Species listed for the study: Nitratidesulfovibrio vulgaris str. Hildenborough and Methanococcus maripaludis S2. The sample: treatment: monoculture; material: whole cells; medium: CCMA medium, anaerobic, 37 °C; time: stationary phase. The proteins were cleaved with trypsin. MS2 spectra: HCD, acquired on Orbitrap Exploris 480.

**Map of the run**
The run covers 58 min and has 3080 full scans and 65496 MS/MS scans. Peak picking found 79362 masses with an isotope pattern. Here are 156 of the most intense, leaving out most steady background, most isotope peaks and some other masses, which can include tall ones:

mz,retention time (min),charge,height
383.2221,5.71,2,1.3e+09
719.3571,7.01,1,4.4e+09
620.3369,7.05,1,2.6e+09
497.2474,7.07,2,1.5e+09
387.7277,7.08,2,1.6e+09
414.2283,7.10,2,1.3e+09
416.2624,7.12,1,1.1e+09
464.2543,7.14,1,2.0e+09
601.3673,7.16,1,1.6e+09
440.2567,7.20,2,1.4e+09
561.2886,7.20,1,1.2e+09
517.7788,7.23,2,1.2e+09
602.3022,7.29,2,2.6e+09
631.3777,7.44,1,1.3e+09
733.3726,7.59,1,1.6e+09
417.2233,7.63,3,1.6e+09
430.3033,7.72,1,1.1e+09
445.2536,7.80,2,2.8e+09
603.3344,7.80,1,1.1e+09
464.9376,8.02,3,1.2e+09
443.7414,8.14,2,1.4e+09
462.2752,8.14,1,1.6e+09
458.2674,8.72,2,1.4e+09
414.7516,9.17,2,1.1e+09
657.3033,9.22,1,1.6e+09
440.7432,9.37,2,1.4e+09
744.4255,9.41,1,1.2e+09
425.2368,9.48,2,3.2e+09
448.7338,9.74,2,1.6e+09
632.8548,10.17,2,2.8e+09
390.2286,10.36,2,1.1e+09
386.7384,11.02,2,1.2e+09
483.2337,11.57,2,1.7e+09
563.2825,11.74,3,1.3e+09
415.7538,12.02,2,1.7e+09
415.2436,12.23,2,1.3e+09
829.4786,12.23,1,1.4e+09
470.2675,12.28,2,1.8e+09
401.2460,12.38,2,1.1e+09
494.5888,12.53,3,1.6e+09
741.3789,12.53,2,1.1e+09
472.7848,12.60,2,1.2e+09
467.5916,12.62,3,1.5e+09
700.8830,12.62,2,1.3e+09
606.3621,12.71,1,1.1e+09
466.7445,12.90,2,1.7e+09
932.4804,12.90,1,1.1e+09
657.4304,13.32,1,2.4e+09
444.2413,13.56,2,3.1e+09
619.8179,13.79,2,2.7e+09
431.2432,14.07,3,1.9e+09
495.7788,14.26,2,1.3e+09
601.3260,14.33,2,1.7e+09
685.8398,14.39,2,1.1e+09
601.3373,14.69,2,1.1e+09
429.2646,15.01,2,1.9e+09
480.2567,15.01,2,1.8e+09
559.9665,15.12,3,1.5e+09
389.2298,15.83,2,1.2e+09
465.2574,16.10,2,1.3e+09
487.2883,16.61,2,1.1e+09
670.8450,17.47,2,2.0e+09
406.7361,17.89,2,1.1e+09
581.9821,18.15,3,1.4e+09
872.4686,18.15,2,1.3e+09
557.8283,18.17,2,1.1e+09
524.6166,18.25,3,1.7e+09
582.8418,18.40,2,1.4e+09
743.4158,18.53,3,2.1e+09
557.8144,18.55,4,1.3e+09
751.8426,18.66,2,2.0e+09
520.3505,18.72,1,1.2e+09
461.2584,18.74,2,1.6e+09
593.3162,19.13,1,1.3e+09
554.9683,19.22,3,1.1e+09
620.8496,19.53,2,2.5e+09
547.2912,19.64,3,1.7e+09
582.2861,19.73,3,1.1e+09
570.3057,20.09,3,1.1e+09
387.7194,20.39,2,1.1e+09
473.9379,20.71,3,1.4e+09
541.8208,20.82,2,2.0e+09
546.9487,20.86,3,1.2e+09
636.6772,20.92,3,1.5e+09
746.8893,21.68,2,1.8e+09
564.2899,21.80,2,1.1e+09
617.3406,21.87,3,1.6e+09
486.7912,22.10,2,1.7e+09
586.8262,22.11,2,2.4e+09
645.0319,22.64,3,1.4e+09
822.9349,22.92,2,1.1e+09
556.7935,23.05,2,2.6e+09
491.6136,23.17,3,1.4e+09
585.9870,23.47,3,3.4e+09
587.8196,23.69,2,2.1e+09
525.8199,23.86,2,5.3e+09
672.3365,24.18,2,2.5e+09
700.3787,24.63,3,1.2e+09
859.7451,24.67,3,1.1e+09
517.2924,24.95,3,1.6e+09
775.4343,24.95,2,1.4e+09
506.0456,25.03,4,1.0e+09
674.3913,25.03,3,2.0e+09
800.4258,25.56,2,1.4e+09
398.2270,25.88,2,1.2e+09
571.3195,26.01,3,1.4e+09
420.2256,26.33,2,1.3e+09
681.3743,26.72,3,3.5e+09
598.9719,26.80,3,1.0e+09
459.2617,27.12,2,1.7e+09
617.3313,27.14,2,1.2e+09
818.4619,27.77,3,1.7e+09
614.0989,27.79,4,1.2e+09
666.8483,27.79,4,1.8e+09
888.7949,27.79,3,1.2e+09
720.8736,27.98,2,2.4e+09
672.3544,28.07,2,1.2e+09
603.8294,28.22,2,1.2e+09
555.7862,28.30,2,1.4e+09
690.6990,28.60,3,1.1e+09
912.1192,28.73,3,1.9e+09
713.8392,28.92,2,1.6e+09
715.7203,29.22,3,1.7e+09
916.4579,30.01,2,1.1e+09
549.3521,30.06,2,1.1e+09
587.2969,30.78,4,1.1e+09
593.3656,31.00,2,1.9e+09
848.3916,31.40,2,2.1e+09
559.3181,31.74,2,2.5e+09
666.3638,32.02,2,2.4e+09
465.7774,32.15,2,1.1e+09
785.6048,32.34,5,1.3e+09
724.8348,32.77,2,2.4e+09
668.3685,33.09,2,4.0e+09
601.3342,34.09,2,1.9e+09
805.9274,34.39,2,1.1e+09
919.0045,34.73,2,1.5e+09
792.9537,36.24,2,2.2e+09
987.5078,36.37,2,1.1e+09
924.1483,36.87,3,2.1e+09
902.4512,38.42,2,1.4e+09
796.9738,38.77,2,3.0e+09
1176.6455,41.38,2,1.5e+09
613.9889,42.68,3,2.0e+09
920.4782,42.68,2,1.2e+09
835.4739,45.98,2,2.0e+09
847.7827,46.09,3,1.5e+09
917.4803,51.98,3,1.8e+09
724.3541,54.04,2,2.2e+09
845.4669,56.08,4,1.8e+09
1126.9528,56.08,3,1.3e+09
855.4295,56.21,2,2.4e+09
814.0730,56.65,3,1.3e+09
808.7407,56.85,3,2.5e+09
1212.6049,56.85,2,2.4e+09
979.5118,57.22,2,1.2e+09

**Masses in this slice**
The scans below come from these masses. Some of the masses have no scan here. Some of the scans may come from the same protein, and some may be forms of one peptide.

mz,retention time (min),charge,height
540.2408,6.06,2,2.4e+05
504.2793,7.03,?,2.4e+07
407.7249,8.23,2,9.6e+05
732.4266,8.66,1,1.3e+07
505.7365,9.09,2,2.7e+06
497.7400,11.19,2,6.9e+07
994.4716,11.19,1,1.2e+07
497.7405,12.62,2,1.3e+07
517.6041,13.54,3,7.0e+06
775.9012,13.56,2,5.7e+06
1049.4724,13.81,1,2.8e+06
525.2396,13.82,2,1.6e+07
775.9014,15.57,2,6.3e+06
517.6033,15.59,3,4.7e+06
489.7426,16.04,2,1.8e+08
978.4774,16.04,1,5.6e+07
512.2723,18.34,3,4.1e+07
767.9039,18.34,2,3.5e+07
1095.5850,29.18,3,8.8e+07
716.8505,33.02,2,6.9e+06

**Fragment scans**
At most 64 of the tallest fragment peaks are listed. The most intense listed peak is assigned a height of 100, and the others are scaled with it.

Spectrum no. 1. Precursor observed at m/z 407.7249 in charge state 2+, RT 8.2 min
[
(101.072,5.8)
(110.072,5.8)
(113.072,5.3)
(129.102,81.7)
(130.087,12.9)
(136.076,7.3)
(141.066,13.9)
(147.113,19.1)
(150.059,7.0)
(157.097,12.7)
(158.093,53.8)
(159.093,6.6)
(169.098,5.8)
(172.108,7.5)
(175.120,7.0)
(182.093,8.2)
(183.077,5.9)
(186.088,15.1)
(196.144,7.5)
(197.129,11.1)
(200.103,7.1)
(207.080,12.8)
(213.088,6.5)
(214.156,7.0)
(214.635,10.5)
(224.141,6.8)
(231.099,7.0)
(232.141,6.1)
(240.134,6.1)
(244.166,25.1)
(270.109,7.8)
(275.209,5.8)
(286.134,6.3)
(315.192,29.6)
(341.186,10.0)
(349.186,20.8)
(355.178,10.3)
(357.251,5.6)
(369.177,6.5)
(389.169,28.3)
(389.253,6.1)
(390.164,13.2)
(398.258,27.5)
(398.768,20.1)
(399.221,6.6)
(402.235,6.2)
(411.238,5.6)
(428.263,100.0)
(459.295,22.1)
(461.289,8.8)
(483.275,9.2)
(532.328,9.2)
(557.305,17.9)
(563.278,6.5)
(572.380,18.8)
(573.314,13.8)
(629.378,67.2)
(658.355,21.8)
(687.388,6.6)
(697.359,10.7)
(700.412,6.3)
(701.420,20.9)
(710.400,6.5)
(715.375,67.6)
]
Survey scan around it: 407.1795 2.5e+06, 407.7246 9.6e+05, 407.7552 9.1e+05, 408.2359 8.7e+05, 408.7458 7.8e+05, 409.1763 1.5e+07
Fragment ions:
* 175.12 = y1 +R
* 232.14 = y2 +G
* 428.26 = y4 +PV
* 214.64 = y4 2+
* 557.31 = y5 +E
* 658.36 = y6 +T
* 715.38 = y7 +G
* 157.10 = b2 +VG
* 158.09 = y1-NH3
* 411.24 = y4-NH3
* 697.36 = y7-H2O
* 349.19 = y7-H2O 2+
* 240.13 = b3-H2O
* 369.18 = b4-H2O
* 129.10 = a2
* 197.13 = internal-PV
* 213.09 = internal-TE-H2O
* 231.10 = internal-TE
Proposed peptide: VGTEPVGR
ID confidence: very strong, 99%
From: Tetrahydromethanopterin S-methyltransferase subunit A (mtrA, Q6LWZ0)

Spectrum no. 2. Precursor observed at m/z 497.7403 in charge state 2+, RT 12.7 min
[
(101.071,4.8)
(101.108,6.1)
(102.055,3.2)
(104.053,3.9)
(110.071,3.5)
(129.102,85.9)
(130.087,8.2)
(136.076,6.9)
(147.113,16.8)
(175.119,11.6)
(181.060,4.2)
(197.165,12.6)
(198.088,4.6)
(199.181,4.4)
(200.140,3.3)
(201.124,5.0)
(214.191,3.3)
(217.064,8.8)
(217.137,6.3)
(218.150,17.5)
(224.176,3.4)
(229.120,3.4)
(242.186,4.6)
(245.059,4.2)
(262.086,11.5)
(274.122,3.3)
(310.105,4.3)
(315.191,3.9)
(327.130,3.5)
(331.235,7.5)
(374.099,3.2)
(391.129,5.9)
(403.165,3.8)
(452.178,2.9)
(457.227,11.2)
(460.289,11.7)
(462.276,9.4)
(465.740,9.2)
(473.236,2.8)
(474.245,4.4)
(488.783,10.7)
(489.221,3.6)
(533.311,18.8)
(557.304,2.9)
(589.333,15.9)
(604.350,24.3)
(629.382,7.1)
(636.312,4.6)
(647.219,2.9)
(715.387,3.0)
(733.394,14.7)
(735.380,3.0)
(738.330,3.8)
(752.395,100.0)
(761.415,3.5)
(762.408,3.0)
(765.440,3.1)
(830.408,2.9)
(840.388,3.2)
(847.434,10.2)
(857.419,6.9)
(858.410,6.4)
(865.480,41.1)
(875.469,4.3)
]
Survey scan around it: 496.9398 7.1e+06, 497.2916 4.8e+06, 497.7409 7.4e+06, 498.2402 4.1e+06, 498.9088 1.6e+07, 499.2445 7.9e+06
Fragment ions:
* 147.11 = y1 +K
* 218.15 = y2 +A
* 331.24 = y3 +I
* 462.28 = y4 +M
* 533.31 = y5 +A
* 604.35 = y6 +A
* 733.39 = y7 +E
* 847.43 = y8 +N
* 262.09 = b2 +M[Oxidation]N
* 391.13 = b3 +E
* 129.10 = y1-H2O
* 130.09 = y1-NH3
* 200.14 = y2-H2O
* 201.12 = y2-NH3
* 715.39 = y7-H2O
* 830.41 = y8-NH3
* 198.09 = b2-CH4SO
* 245.06 = b2-NH3
* 327.13 = b3-CH4SO
* 374.10 = b3-NH3
* 647.22 = b6-NH3
* 465.74 = parent-CH4SO 2+
* 274.12 = internal-AAM
* 403.17 = internal-EAAM
* 101.11 = immonium K
* 102.06 = immonium E
* 104.05 = immonium M
Proposed peptide: M[Oxidation]NEAAMIAK
ID confidence: very strong, 99%
From: Tetrahydromethanopterin S-methyltransferase subunit A (mtrA, Q6LWZ0)

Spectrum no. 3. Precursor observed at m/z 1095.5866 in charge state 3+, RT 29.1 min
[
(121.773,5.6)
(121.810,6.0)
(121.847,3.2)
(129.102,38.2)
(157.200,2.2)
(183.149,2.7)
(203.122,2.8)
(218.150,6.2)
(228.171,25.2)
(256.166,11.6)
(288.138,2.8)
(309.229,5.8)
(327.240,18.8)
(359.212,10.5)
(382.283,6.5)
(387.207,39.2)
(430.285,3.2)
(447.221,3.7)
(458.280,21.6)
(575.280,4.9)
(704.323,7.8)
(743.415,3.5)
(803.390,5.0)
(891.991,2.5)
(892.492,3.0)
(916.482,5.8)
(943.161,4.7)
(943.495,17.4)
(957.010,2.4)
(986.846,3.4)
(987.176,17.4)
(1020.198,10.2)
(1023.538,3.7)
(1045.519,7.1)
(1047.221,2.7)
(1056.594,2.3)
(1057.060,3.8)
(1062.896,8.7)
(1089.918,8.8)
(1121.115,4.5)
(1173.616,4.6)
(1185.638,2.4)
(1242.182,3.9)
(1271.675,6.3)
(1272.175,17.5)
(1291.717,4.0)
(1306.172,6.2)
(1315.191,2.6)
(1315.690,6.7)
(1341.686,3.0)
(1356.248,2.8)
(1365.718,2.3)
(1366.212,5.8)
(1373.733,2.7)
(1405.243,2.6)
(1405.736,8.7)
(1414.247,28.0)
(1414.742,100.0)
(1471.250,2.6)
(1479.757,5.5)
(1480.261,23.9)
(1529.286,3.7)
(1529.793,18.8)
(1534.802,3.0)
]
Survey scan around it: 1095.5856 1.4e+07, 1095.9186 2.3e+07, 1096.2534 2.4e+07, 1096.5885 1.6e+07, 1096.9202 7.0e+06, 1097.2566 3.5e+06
Fragment ions: none made
Proposed peptide: no reliable match

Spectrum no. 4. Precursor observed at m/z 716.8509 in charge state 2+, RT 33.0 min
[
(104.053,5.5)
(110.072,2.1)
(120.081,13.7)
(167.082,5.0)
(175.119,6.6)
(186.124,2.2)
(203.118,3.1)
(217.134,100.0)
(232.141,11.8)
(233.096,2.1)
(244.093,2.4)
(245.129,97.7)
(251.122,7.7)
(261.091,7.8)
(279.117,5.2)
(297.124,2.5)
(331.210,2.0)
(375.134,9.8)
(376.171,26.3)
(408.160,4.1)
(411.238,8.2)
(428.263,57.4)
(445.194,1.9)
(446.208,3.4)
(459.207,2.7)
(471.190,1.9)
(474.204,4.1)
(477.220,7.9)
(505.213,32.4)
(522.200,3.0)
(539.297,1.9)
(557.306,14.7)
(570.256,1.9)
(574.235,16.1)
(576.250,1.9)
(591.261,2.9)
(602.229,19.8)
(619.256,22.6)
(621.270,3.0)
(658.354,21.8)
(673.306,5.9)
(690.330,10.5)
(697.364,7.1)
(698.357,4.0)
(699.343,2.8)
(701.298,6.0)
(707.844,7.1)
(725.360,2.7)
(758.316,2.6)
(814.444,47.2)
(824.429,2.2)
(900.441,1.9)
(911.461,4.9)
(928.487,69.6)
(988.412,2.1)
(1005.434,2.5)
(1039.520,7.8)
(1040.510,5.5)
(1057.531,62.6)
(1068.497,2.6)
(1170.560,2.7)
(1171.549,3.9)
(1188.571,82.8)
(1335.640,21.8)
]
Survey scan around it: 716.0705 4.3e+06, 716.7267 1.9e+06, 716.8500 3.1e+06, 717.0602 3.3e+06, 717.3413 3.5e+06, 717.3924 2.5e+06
Against scan 1, the neutral mass is about 618.25 Da heavier. Shared peaks include that scan's y1, y2, y4, y5 and y6.
Fragment ions:
* 175.12 = y1 +R
* 232.14 = y2 +G
* 331.21 = y3 +V
* 428.26 = y4 +P
* 557.31 = y5 +E
* 658.35 = y6 +T
* 814.44 = y8 +VG
* 928.49 = y9 +N
* 1057.53 = y10 +E
* 1188.57 = y11 +M
* 1335.64 = y12 +F
* 245.13 = b2 +PF
* 376.17 = b3 +M
* 505.21 = b4 +E
* 619.26 = b5 +N
* 1005.43 = b9
* 411.24 = y4-NH3
* 539.30 = y5-H2O
* 697.36 = y7-H2O
* 911.46 = y9-NH3
* 1039.52 = y10-H2O
* 1040.51 = y10-NH3
* 1170.56 = y11-H2O
* 1171.55 = y11-NH3
* 602.23 = b5-NH3
* 701.30 = b6-NH3
* 758.32 = b7-NH3
* 988.41 = b9-NH3
* 217.13 = a2
* 477.22 = a4
* 591.26 = a5
* 707.84 = parent-H2O 2+
* 233.10 = internal-ME-CO
* 244.09 = internal-EN
* 251.12 = internal-FM-CO
* 261.09 = internal-ME
* 279.12 = internal-FM
* 375.13 = internal-MEN
* 408.16 = internal-FME
* 474.20 = internal-MENV
* 522.20 = internal-FMEN
* 104.05 = immonium M
* 120.08 = immonium F
Proposed peptide: PFMENVGTEPVGR
ID confidence: very strong, 99%
From: Tetrahydromethanopterin S-methyltransferase subunit A (mtrA, Q6LWZ0)

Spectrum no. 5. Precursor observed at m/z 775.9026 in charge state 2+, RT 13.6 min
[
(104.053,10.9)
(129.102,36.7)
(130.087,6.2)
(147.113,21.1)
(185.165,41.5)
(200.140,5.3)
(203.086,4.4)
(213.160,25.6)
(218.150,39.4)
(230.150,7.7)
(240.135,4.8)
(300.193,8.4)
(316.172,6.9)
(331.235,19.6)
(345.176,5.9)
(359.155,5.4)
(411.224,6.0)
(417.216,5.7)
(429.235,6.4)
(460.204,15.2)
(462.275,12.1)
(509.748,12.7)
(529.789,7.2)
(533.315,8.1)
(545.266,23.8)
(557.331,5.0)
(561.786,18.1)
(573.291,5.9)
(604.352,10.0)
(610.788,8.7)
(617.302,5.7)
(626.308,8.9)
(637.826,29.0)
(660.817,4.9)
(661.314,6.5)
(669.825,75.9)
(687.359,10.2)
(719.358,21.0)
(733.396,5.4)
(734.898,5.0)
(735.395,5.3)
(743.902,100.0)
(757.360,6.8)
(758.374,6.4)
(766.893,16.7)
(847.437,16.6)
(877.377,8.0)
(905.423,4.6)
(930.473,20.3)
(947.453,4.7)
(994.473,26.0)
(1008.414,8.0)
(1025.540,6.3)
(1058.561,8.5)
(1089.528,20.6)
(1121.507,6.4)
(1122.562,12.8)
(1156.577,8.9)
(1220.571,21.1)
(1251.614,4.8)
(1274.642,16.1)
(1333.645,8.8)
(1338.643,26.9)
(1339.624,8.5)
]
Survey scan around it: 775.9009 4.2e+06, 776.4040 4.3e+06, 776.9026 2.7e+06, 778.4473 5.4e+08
Relative to scan 2, the neutral mass is about 556.32 Da heavier. Recurring here: that scan's y1, y2, y3, y4, y5, y6, y7 and y8. Shifted by that mass: that scan's b3 to 947.45 (b8 here).
Fragment ions:
* 147.11 = y1 +K
* 218.15 = y2 +A
* 331.24 = y3 +I
* 462.28 = y4 +M
* 533.32 = y5 +A
* 604.35 = y6 +A
* 733.40 = y7 +E
* 847.44 = y8 +N
* 994.47 = y9 +M[Oxidation]
* 1122.56 = y10 +K
* 561.79 = y10 2+
* 1251.61 = y11 +E
* 626.31 = y11 2+
* 1338.64 = y12 +S
* 669.83 = y12 2+
* 719.36 = y13 2+ +V
* 213.16 = b2 +IV
* 300.19 = b3 +S
* 429.24 = b4 +E
* 557.33 = b5 +K
* 947.45 = b8 +M[Oxidation]NE
* 509.75 = b9 2+ +A
* 1089.53 = b10 +A
* 545.27 = b10 2+
* 1220.57 = b11 +M
* 610.79 = b11 2+
* 1333.65 = b12 +I
* 129.10 = y1-H2O
* 130.09 = y1-NH3
* 200.14 = y2-H2O
* 930.47 = y9-CH4SO
* 529.79 = y10-CH4SO 2+
* 617.30 = y11-H2O 2+
* 1274.64 = y12-CH4SO
* 637.83 = y12-CH4SO 2+
* 660.82 = y12-H2O 2+
* 661.31 = y12-NH3 2+
* 687.36 = y13-CH4SO 2+
* 411.22 = b4-H2O
* 1156.58 = b11-CH4SO
* 185.17 = a2
* 743.90 = parent-CH4SO 2+
* 766.89 = parent-H2O 2+
* 203.09 = internal-AM
* 316.17 = internal-AMI
* 345.18 = internal-SEK
* 104.05 = immonium M
Proposed peptide: IVSEKM[Oxidation]NEAAMIAK
ID confidence: very strong, 99%
From: Tetrahydromethanopterin S-methyltransferase subunit A (mtrA, Q6LWZ0)

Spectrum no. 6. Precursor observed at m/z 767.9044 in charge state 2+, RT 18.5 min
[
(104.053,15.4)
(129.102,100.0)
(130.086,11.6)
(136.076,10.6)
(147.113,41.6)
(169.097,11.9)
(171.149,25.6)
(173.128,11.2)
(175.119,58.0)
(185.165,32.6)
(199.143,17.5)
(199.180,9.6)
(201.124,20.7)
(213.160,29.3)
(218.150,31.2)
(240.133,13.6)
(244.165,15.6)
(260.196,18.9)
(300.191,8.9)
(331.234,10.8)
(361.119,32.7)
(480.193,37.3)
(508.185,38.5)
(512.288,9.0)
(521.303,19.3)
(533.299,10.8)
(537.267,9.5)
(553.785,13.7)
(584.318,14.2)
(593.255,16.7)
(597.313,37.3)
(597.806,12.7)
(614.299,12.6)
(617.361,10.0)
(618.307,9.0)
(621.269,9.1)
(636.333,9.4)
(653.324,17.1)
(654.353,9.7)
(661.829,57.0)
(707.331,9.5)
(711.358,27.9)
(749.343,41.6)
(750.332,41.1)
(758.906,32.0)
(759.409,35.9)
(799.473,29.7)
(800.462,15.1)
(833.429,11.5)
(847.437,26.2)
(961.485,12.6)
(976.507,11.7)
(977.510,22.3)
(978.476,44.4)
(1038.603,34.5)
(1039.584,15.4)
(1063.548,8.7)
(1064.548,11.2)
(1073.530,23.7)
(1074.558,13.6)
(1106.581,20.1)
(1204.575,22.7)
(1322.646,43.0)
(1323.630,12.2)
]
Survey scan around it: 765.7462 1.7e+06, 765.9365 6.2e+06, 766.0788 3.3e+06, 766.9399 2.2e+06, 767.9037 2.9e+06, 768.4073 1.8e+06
Compared with scan 5, this peptide measures about 16.00 Da lighter. The peaks in common include scan 5's b2, b3, y1, y2, y3 and y8. Moved by the same mass, divided by the ion's charge: that scan's b10 to 1073.53, b10 2+ to 537.27, b11 to 1204.58, y9 to 978.48, y10 to 1106.58.
Fragment ions:
* 147.11 = y1 +K
* 218.15 = y2 +A
* 331.23 = y3 +I
* 847.44 = y8
* 978.48 = y9 +M
* 1106.58 = y10 +K
* 553.79 = y10 2+
* 618.31 = y11 2+ +E
* 1322.65 = y12 +S
* 661.83 = y12 2+
* 711.36 = y13 2+ +V
* 213.16 = b2 +IV
* 300.19 = b3 +S
* 1073.53 = b10
* 537.27 = b10 2+
* 1204.58 = b11 +M
* 129.10 = y1-H2O
* 130.09 = y1-NH3
* 201.12 = y2-NH3
* 653.32 = y12-NH3 2+
* 185.17 = a2
* 758.91 = parent-H2O 2+
* 104.05 = immonium M
* 759.41 = parent-H2O 2+ isotope
Proposed peptide: IVSEKMNEAAMIAK
ID confidence: very strong, 99%
From: Tetrahydromethanopterin S-methyltransferase subunit A (mtrA, Q6LWZ0)

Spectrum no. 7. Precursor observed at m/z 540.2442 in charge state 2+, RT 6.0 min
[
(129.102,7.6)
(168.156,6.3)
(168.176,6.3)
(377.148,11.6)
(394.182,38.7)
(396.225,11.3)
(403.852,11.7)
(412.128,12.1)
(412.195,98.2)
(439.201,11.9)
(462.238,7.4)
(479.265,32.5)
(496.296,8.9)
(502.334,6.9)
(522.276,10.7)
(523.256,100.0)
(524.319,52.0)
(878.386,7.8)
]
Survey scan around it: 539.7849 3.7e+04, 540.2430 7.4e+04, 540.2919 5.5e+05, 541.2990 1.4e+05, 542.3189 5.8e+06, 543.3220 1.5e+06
Fragment ions: none made
Proposed peptide: no peptide assigned

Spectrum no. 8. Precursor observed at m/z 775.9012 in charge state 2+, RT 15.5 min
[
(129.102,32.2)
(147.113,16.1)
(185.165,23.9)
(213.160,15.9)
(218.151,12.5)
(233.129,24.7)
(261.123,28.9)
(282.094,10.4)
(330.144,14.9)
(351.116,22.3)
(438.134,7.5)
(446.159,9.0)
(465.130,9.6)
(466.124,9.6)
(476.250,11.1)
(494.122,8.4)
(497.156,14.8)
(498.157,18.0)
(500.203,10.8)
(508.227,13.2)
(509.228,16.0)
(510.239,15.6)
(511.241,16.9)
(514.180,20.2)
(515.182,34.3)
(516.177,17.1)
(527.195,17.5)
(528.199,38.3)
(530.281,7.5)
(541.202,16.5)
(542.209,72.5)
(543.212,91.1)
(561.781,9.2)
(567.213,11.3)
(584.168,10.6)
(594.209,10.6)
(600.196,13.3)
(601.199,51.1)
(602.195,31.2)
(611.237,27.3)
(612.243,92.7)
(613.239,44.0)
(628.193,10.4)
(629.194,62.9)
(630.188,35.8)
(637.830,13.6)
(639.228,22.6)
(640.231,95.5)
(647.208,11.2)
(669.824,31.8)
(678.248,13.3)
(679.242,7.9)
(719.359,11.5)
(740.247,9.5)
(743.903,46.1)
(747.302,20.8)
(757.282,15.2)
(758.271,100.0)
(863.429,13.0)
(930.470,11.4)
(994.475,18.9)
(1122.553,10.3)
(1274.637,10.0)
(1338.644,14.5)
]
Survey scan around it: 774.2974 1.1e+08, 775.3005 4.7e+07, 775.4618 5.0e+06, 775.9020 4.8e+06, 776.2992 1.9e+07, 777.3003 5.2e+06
Same precursor as scan 5, but 2 min later. A modification may sit on another residue here, which would move the fragments between the two sites. Shared peaks include scan 5's y1, y2, y9, y10, y10 2+, y12, y12 2+ and y13 2+.
Fragment ions:
* 147.11 = y1 +K
* 218.15 = y2 +A
* 863.43 = y8
* 994.48 = y9 +M
* 1122.55 = y10 +K
* 561.78 = y10 2+
* 1338.64 = y12 +SE
* 669.82 = y12 2+
* 719.36 = y13 2+ +V
* 213.16 = b2 +IV
* 129.10 = y1-H2O
* 930.47 = y9-CH4SO
* 1274.64 = y12-CH4SO
* 637.83 = y12-CH4SO 2+
* 185.17 = a2
* 743.90 = parent-CH4SO 2+
Proposed peptide: IVSEKMNEAAM[Oxidation]IAK
ID confidence: strong, 90%
From: Tetrahydromethanopterin S-methyltransferase subunit A (mtrA, Q6LWZ0)

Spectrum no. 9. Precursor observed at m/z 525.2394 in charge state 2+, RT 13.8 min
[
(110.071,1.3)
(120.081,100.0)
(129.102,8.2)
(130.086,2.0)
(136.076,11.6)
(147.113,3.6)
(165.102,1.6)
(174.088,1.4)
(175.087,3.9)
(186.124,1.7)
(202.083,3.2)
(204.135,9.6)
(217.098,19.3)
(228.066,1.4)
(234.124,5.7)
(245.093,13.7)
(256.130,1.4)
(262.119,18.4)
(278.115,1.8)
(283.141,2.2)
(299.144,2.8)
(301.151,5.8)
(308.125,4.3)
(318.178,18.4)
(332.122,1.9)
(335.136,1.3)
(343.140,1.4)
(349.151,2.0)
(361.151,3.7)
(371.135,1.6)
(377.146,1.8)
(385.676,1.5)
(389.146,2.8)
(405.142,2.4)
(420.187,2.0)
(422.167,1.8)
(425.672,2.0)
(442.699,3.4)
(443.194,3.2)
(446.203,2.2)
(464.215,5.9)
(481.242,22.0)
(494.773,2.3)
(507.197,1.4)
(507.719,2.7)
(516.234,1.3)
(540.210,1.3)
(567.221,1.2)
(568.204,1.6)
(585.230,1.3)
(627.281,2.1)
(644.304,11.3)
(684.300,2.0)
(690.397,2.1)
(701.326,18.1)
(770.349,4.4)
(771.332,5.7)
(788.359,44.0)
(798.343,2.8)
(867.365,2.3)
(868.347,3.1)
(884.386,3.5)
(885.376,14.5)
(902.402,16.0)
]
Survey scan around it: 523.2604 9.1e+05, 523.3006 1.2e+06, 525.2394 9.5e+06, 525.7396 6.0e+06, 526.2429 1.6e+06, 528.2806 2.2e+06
Fragment ions:
* 147.11 = y1 +K
* 204.14 = y2 +G
* 318.18 = y3 +N
* 481.24 = y4 +Y
* 644.30 = y5 +Y
* 701.33 = y6 +G
* 788.36 = y7 +S
* 902.40 = y8 +N
* 262.12 = b2 +FN
* 349.15 = b3 +S
* 129.10 = y1-H2O
* 130.09 = y1-NH3
* 186.12 = y2-H2O
* 301.15 = y3-NH3
* 464.22 = y4-NH3
* 627.28 = y5-NH3
* 684.30 = y6-NH3
* 770.35 = y7-H2O
* 771.33 = y7-NH3
* 385.68 = y7-H2O 2+
* 884.39 = y8-H2O
* 885.38 = y8-NH3
* 442.70 = y8-H2O 2+
* 443.19 = y8-NH3 2+
* 245.09 = b2-NH3
* 332.12 = b3-NH3
* 389.15 = b4-NH3
* 234.12 = a2
* 516.23 = parent-H2O 2+
* 174.09 = internal-NS-CO
* 202.08 = internal-NS
* 278.12 = internal-YN
* 308.13 = internal-SGY
* 335.14 = internal-YNG
* 422.17 = internal-NSGY
* 120.08 = immonium F
* 136.08 = immonium Y
Proposed peptide: FNSGYYNGK
ID confidence: very strong, 99%
From: Tetrahydromethanopterin S-methyltransferase subunit A (mtrA, Q6LWZ0)

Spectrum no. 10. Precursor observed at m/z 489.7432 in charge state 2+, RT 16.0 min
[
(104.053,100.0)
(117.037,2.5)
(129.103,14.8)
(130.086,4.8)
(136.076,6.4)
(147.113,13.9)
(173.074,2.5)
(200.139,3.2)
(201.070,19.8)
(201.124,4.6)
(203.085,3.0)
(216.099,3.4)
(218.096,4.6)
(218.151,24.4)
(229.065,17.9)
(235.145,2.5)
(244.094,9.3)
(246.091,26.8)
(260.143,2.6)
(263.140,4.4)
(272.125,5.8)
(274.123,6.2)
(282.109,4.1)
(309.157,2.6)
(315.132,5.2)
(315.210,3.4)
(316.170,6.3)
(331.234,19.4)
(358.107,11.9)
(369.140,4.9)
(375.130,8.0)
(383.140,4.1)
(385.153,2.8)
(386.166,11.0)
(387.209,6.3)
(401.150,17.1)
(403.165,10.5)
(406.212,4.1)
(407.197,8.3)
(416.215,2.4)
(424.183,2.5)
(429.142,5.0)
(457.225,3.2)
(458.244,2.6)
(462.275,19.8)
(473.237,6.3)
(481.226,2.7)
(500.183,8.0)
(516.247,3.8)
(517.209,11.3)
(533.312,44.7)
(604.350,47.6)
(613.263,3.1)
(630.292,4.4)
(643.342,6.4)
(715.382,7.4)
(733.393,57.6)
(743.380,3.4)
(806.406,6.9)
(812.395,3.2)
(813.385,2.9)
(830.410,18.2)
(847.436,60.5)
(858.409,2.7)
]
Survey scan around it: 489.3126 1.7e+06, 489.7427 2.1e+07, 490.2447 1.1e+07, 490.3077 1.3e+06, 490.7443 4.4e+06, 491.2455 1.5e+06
Relative to scan 2, the neutral mass is about 15.99 Da lighter. The peaks in common include that scan's y1, y2, y3, y4, y5, y6, y7 and y8. Shifted by that mass: scan 2's b2 to 246.09, b3 to 375.13.
Fragment ions:
* 147.11 = y1 +K
* 218.15 = y2 +A
* 331.23 = y3 +I
* 462.28 = y4 +M
* 533.31 = y5 +A
* 604.35 = y6 +A
* 733.39 = y7 +E
* 847.44 = y8 +N
* 246.09 = b2 +MN
* 375.13 = b3 +E
* 517.21 = b5 +AA
* 129.10 = y1-H2O
* 130.09 = y1-NH3
* 200.14 = y2-H2O
* 201.12 = y2-NH3
* 715.38 = y7-H2O
* 830.41 = y8-NH3
* 229.07 = b2-NH3
* 358.11 = b3-NH3
* 429.14 = b4-NH3
* 500.18 = b5-NH3
* 218.10 = a2
* 481.23 = parent-NH3 2+
* 203.09 = internal-AM
* 216.10 = internal-NE-CO
* 244.09 = internal-NE
* 272.13 = internal-EAA
* 274.12 = internal-AAM
* 315.13 = internal-NEA
* 316.17 = internal-AMI
* 386.17 = internal-NEAA
* 387.21 = internal-AAMI
* 403.17 = internal-EAAM
* 104.05 = immonium M
Proposed peptide: MNEAAMIAK
ID confidence: very strong, 99%
From: Tetrahydromethanopterin S-methyltransferase subunit A (mtrA, Q6LWZ0)

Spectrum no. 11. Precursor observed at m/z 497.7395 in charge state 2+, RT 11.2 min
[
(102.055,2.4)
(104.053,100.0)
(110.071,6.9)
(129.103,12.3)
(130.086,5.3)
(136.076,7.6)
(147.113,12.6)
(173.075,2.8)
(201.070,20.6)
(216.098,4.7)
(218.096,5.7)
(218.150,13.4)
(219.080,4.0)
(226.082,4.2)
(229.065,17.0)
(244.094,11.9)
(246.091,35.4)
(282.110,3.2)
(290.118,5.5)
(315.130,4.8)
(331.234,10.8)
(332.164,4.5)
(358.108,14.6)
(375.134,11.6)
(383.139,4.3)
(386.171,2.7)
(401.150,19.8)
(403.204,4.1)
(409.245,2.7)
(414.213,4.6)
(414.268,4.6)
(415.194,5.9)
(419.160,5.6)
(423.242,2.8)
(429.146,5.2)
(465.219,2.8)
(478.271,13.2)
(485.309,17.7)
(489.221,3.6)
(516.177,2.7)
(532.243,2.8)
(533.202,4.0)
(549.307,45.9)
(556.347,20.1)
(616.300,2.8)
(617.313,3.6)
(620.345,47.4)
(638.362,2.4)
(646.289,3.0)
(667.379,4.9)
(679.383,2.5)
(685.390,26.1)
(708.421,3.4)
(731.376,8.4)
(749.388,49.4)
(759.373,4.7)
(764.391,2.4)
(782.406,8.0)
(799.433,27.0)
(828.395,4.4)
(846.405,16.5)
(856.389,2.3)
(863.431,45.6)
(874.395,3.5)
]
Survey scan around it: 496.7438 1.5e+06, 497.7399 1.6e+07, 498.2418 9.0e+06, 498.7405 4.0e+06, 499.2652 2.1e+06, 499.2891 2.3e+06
The same precursor as scan 2. A modification may sit on another residue here, which would move the fragments between the two sites. The peaks in common include that scan's y1, y2 and y3.
Fragment ions:
* 147.11 = y1 +K
* 218.15 = y2 +A
* 331.23 = y3 +I
* 478.27 = y4 +M[Oxidation]
* 549.31 = y5 +A
* 620.35 = y6 +A
* 749.39 = y7 +E
* 863.43 = y8 +N
* 246.09 = b2 +MN
* 375.13 = b3 +E
* 129.10 = y1-H2O
* 130.09 = y1-NH3
* 414.27 = y4-CH4SO
* 485.31 = y5-CH4SO
* 556.35 = y6-CH4SO
* 685.39 = y7-CH4SO
* 731.38 = y7-H2O
* 799.43 = y8-CH4SO
* 846.41 = y8-NH3
* 229.07 = b2-NH3
* 358.11 = b3-NH3
* 429.15 = b4-NH3
* 218.10 = a2
* 489.22 = parent-NH3 2+
* 216.10 = internal-NE-CO
* 219.08 = internal-AM[Oxidation]
* 226.08 = internal-NE-H2O
* 244.09 = internal-NE
* 290.12 = internal-AAM[Oxidation]
* 315.13 = internal-NEA
* 332.16 = internal-AM[Oxidation]I
* 403.20 = internal-AAM[Oxidation]I
* 419.16 = internal-EAAM[Oxidation]
* 102.06 = immonium E
* 104.05 = immonium M
Proposed peptide: MNEAAM[Oxidation]IAK
ID confidence: very strong, 99%
From: Tetrahydromethanopterin S-methyltransferase subunit A (mtrA, Q6LWZ0)

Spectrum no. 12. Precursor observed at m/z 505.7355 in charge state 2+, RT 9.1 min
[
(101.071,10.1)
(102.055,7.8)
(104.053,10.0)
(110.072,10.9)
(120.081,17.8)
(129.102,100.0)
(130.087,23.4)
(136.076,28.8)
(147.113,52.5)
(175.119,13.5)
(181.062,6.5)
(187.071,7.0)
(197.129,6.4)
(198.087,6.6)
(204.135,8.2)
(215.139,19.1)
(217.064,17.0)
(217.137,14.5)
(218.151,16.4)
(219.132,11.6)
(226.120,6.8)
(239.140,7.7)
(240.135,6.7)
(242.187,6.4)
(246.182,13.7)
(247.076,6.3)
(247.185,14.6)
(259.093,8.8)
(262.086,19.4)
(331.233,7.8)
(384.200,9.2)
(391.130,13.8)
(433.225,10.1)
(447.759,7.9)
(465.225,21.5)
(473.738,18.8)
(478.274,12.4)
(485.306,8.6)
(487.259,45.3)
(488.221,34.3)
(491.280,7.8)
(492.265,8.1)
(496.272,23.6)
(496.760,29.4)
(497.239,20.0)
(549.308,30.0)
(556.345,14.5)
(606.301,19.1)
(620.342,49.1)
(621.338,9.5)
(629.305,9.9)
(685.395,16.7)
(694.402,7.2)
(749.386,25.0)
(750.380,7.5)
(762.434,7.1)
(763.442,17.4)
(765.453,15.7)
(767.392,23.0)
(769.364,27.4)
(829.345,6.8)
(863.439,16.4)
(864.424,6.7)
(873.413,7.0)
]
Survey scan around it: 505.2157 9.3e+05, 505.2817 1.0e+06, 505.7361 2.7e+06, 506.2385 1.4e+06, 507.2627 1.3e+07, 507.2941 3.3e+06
Relative to scan 2, the neutral mass is about 15.99 Da heavier. The peaks in common include scan 2's b2, b3, y1, y2 and y3. Shifted by that mass: scan 2's y4 to 478.27, y5 to 549.31, y6 to 620.34, y7 to 749.39, y8 to 863.44.
Fragment ions:
* 147.11 = y1 +K
* 218.15 = y2 +A
* 331.23 = y3 +I
* 478.27 = y4 +M[Oxidation]
* 549.31 = y5 +A
* 620.34 = y6 +A
* 749.39 = y7 +E
* 863.44 = y8 +N
* 262.09 = b2 +M[Oxidation]N
* 391.13 = b3 +E
* 129.10 = y1-H2O
* 130.09 = y1-NH3
* 485.31 = y5-CH4SO
* 556.35 = y6-CH4SO
* 198.09 = b2-CH4SO
* 473.74 = parent-CH4SO 2+
* 102.06 = immonium E
* 104.05 = immonium M
Proposed peptide: M[Oxidation]NEAAM[Oxidation]IAK
ID confidence: very strong, 99%
From: Tetrahydromethanopterin S-methyltransferase subunit A (mtrA, Q6LWZ0)

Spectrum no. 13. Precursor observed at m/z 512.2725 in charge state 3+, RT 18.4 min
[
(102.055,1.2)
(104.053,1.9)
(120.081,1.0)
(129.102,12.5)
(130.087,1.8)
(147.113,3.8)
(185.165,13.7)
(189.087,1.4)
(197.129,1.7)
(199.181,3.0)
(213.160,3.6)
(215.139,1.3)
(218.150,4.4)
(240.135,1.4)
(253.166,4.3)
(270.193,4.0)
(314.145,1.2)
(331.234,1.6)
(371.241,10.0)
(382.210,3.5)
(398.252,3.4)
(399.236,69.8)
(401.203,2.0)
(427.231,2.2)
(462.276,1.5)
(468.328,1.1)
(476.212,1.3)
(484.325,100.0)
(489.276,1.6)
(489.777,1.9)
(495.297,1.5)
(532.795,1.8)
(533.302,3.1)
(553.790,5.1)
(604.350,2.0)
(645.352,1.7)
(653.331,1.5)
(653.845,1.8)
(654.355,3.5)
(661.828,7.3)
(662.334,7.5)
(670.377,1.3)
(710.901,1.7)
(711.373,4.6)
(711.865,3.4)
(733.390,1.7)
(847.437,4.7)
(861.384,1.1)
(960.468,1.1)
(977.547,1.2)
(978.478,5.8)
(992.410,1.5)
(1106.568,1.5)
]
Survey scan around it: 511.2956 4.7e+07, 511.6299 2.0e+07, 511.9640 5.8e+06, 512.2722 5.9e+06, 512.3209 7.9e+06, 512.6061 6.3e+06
The same neutral mass as scan 6, at another charge and at about the same time. The peaks in common include scan 6's y1, y2, y3, y8, y9, y10, y10 2+ and y12 2+.
Fragment ions:
* 147.11 = y1 +K
* 218.15 = y2 +A
* 331.23 = y3 +I
* 462.28 = y4 +M
* 604.35 = y6 +AA
* 733.39 = y7 +E
* 847.44 = y8 +N
* 978.48 = y9 +M
* 1106.57 = y10 +K
* 553.79 = y10 2+
* 661.83 = y12 2+ +SE
* 213.16 = b2 +IV
* 129.10 = y1-H2O
* 130.09 = y1-NH3
* 960.47 = y9-H2O
* 185.17 = a2
* 102.06 = immonium E
* 104.05 = immonium M
* 662.33 = y12 2+ isotope
Proposed peptide: IVSEKMNEAAMIAK
ID confidence: very strong, 99%
From: Tetrahydromethanopterin S-methyltransferase subunit A (mtrA, Q6LWZ0)

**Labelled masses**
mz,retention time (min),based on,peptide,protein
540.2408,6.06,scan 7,unassigned,-
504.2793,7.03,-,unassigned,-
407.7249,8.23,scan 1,VGTEPVGR,mtrA
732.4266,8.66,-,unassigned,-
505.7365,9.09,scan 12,M[Oxidation]NEAAM[Oxidation]IAK,mtrA
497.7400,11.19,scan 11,MNEAAM[Oxidation]IAK,mtrA
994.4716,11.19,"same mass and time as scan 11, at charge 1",MNEAAM[Oxidation]IAK,mtrA
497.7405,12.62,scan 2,M[Oxidation]NEAAMIAK,mtrA
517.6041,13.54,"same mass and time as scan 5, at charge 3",IVSEKM[Oxidation]NEAAMIAK,mtrA
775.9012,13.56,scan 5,IVSEKM[Oxidation]NEAAMIAK,mtrA
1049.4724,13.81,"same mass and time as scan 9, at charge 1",FNSGYYNGK,mtrA
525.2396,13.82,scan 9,FNSGYYNGK,mtrA
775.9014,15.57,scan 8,IVSEKMNEAAM[Oxidation]IAK,mtrA
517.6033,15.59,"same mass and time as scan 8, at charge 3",IVSEKMNEAAM[Oxidation]IAK,mtrA
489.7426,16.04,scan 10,MNEAAMIAK,mtrA
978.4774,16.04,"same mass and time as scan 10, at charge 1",MNEAAMIAK,mtrA
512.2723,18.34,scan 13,IVSEKMNEAAMIAK,mtrA
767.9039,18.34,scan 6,IVSEKMNEAAMIAK,mtrA
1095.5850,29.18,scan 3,unassigned,-
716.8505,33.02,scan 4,PFMENVGTEPVGR,mtrA

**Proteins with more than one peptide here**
- Scans 1, 2, 4, 5, 6, 8, 9, 10, 11, 12 and 13: 5 peptides of Tetrahydromethanopterin S-methyltransferase subunit A (mtrA, Q6LWZ0). These scans cover residues 113-125 and 199-221 of its 239 residues.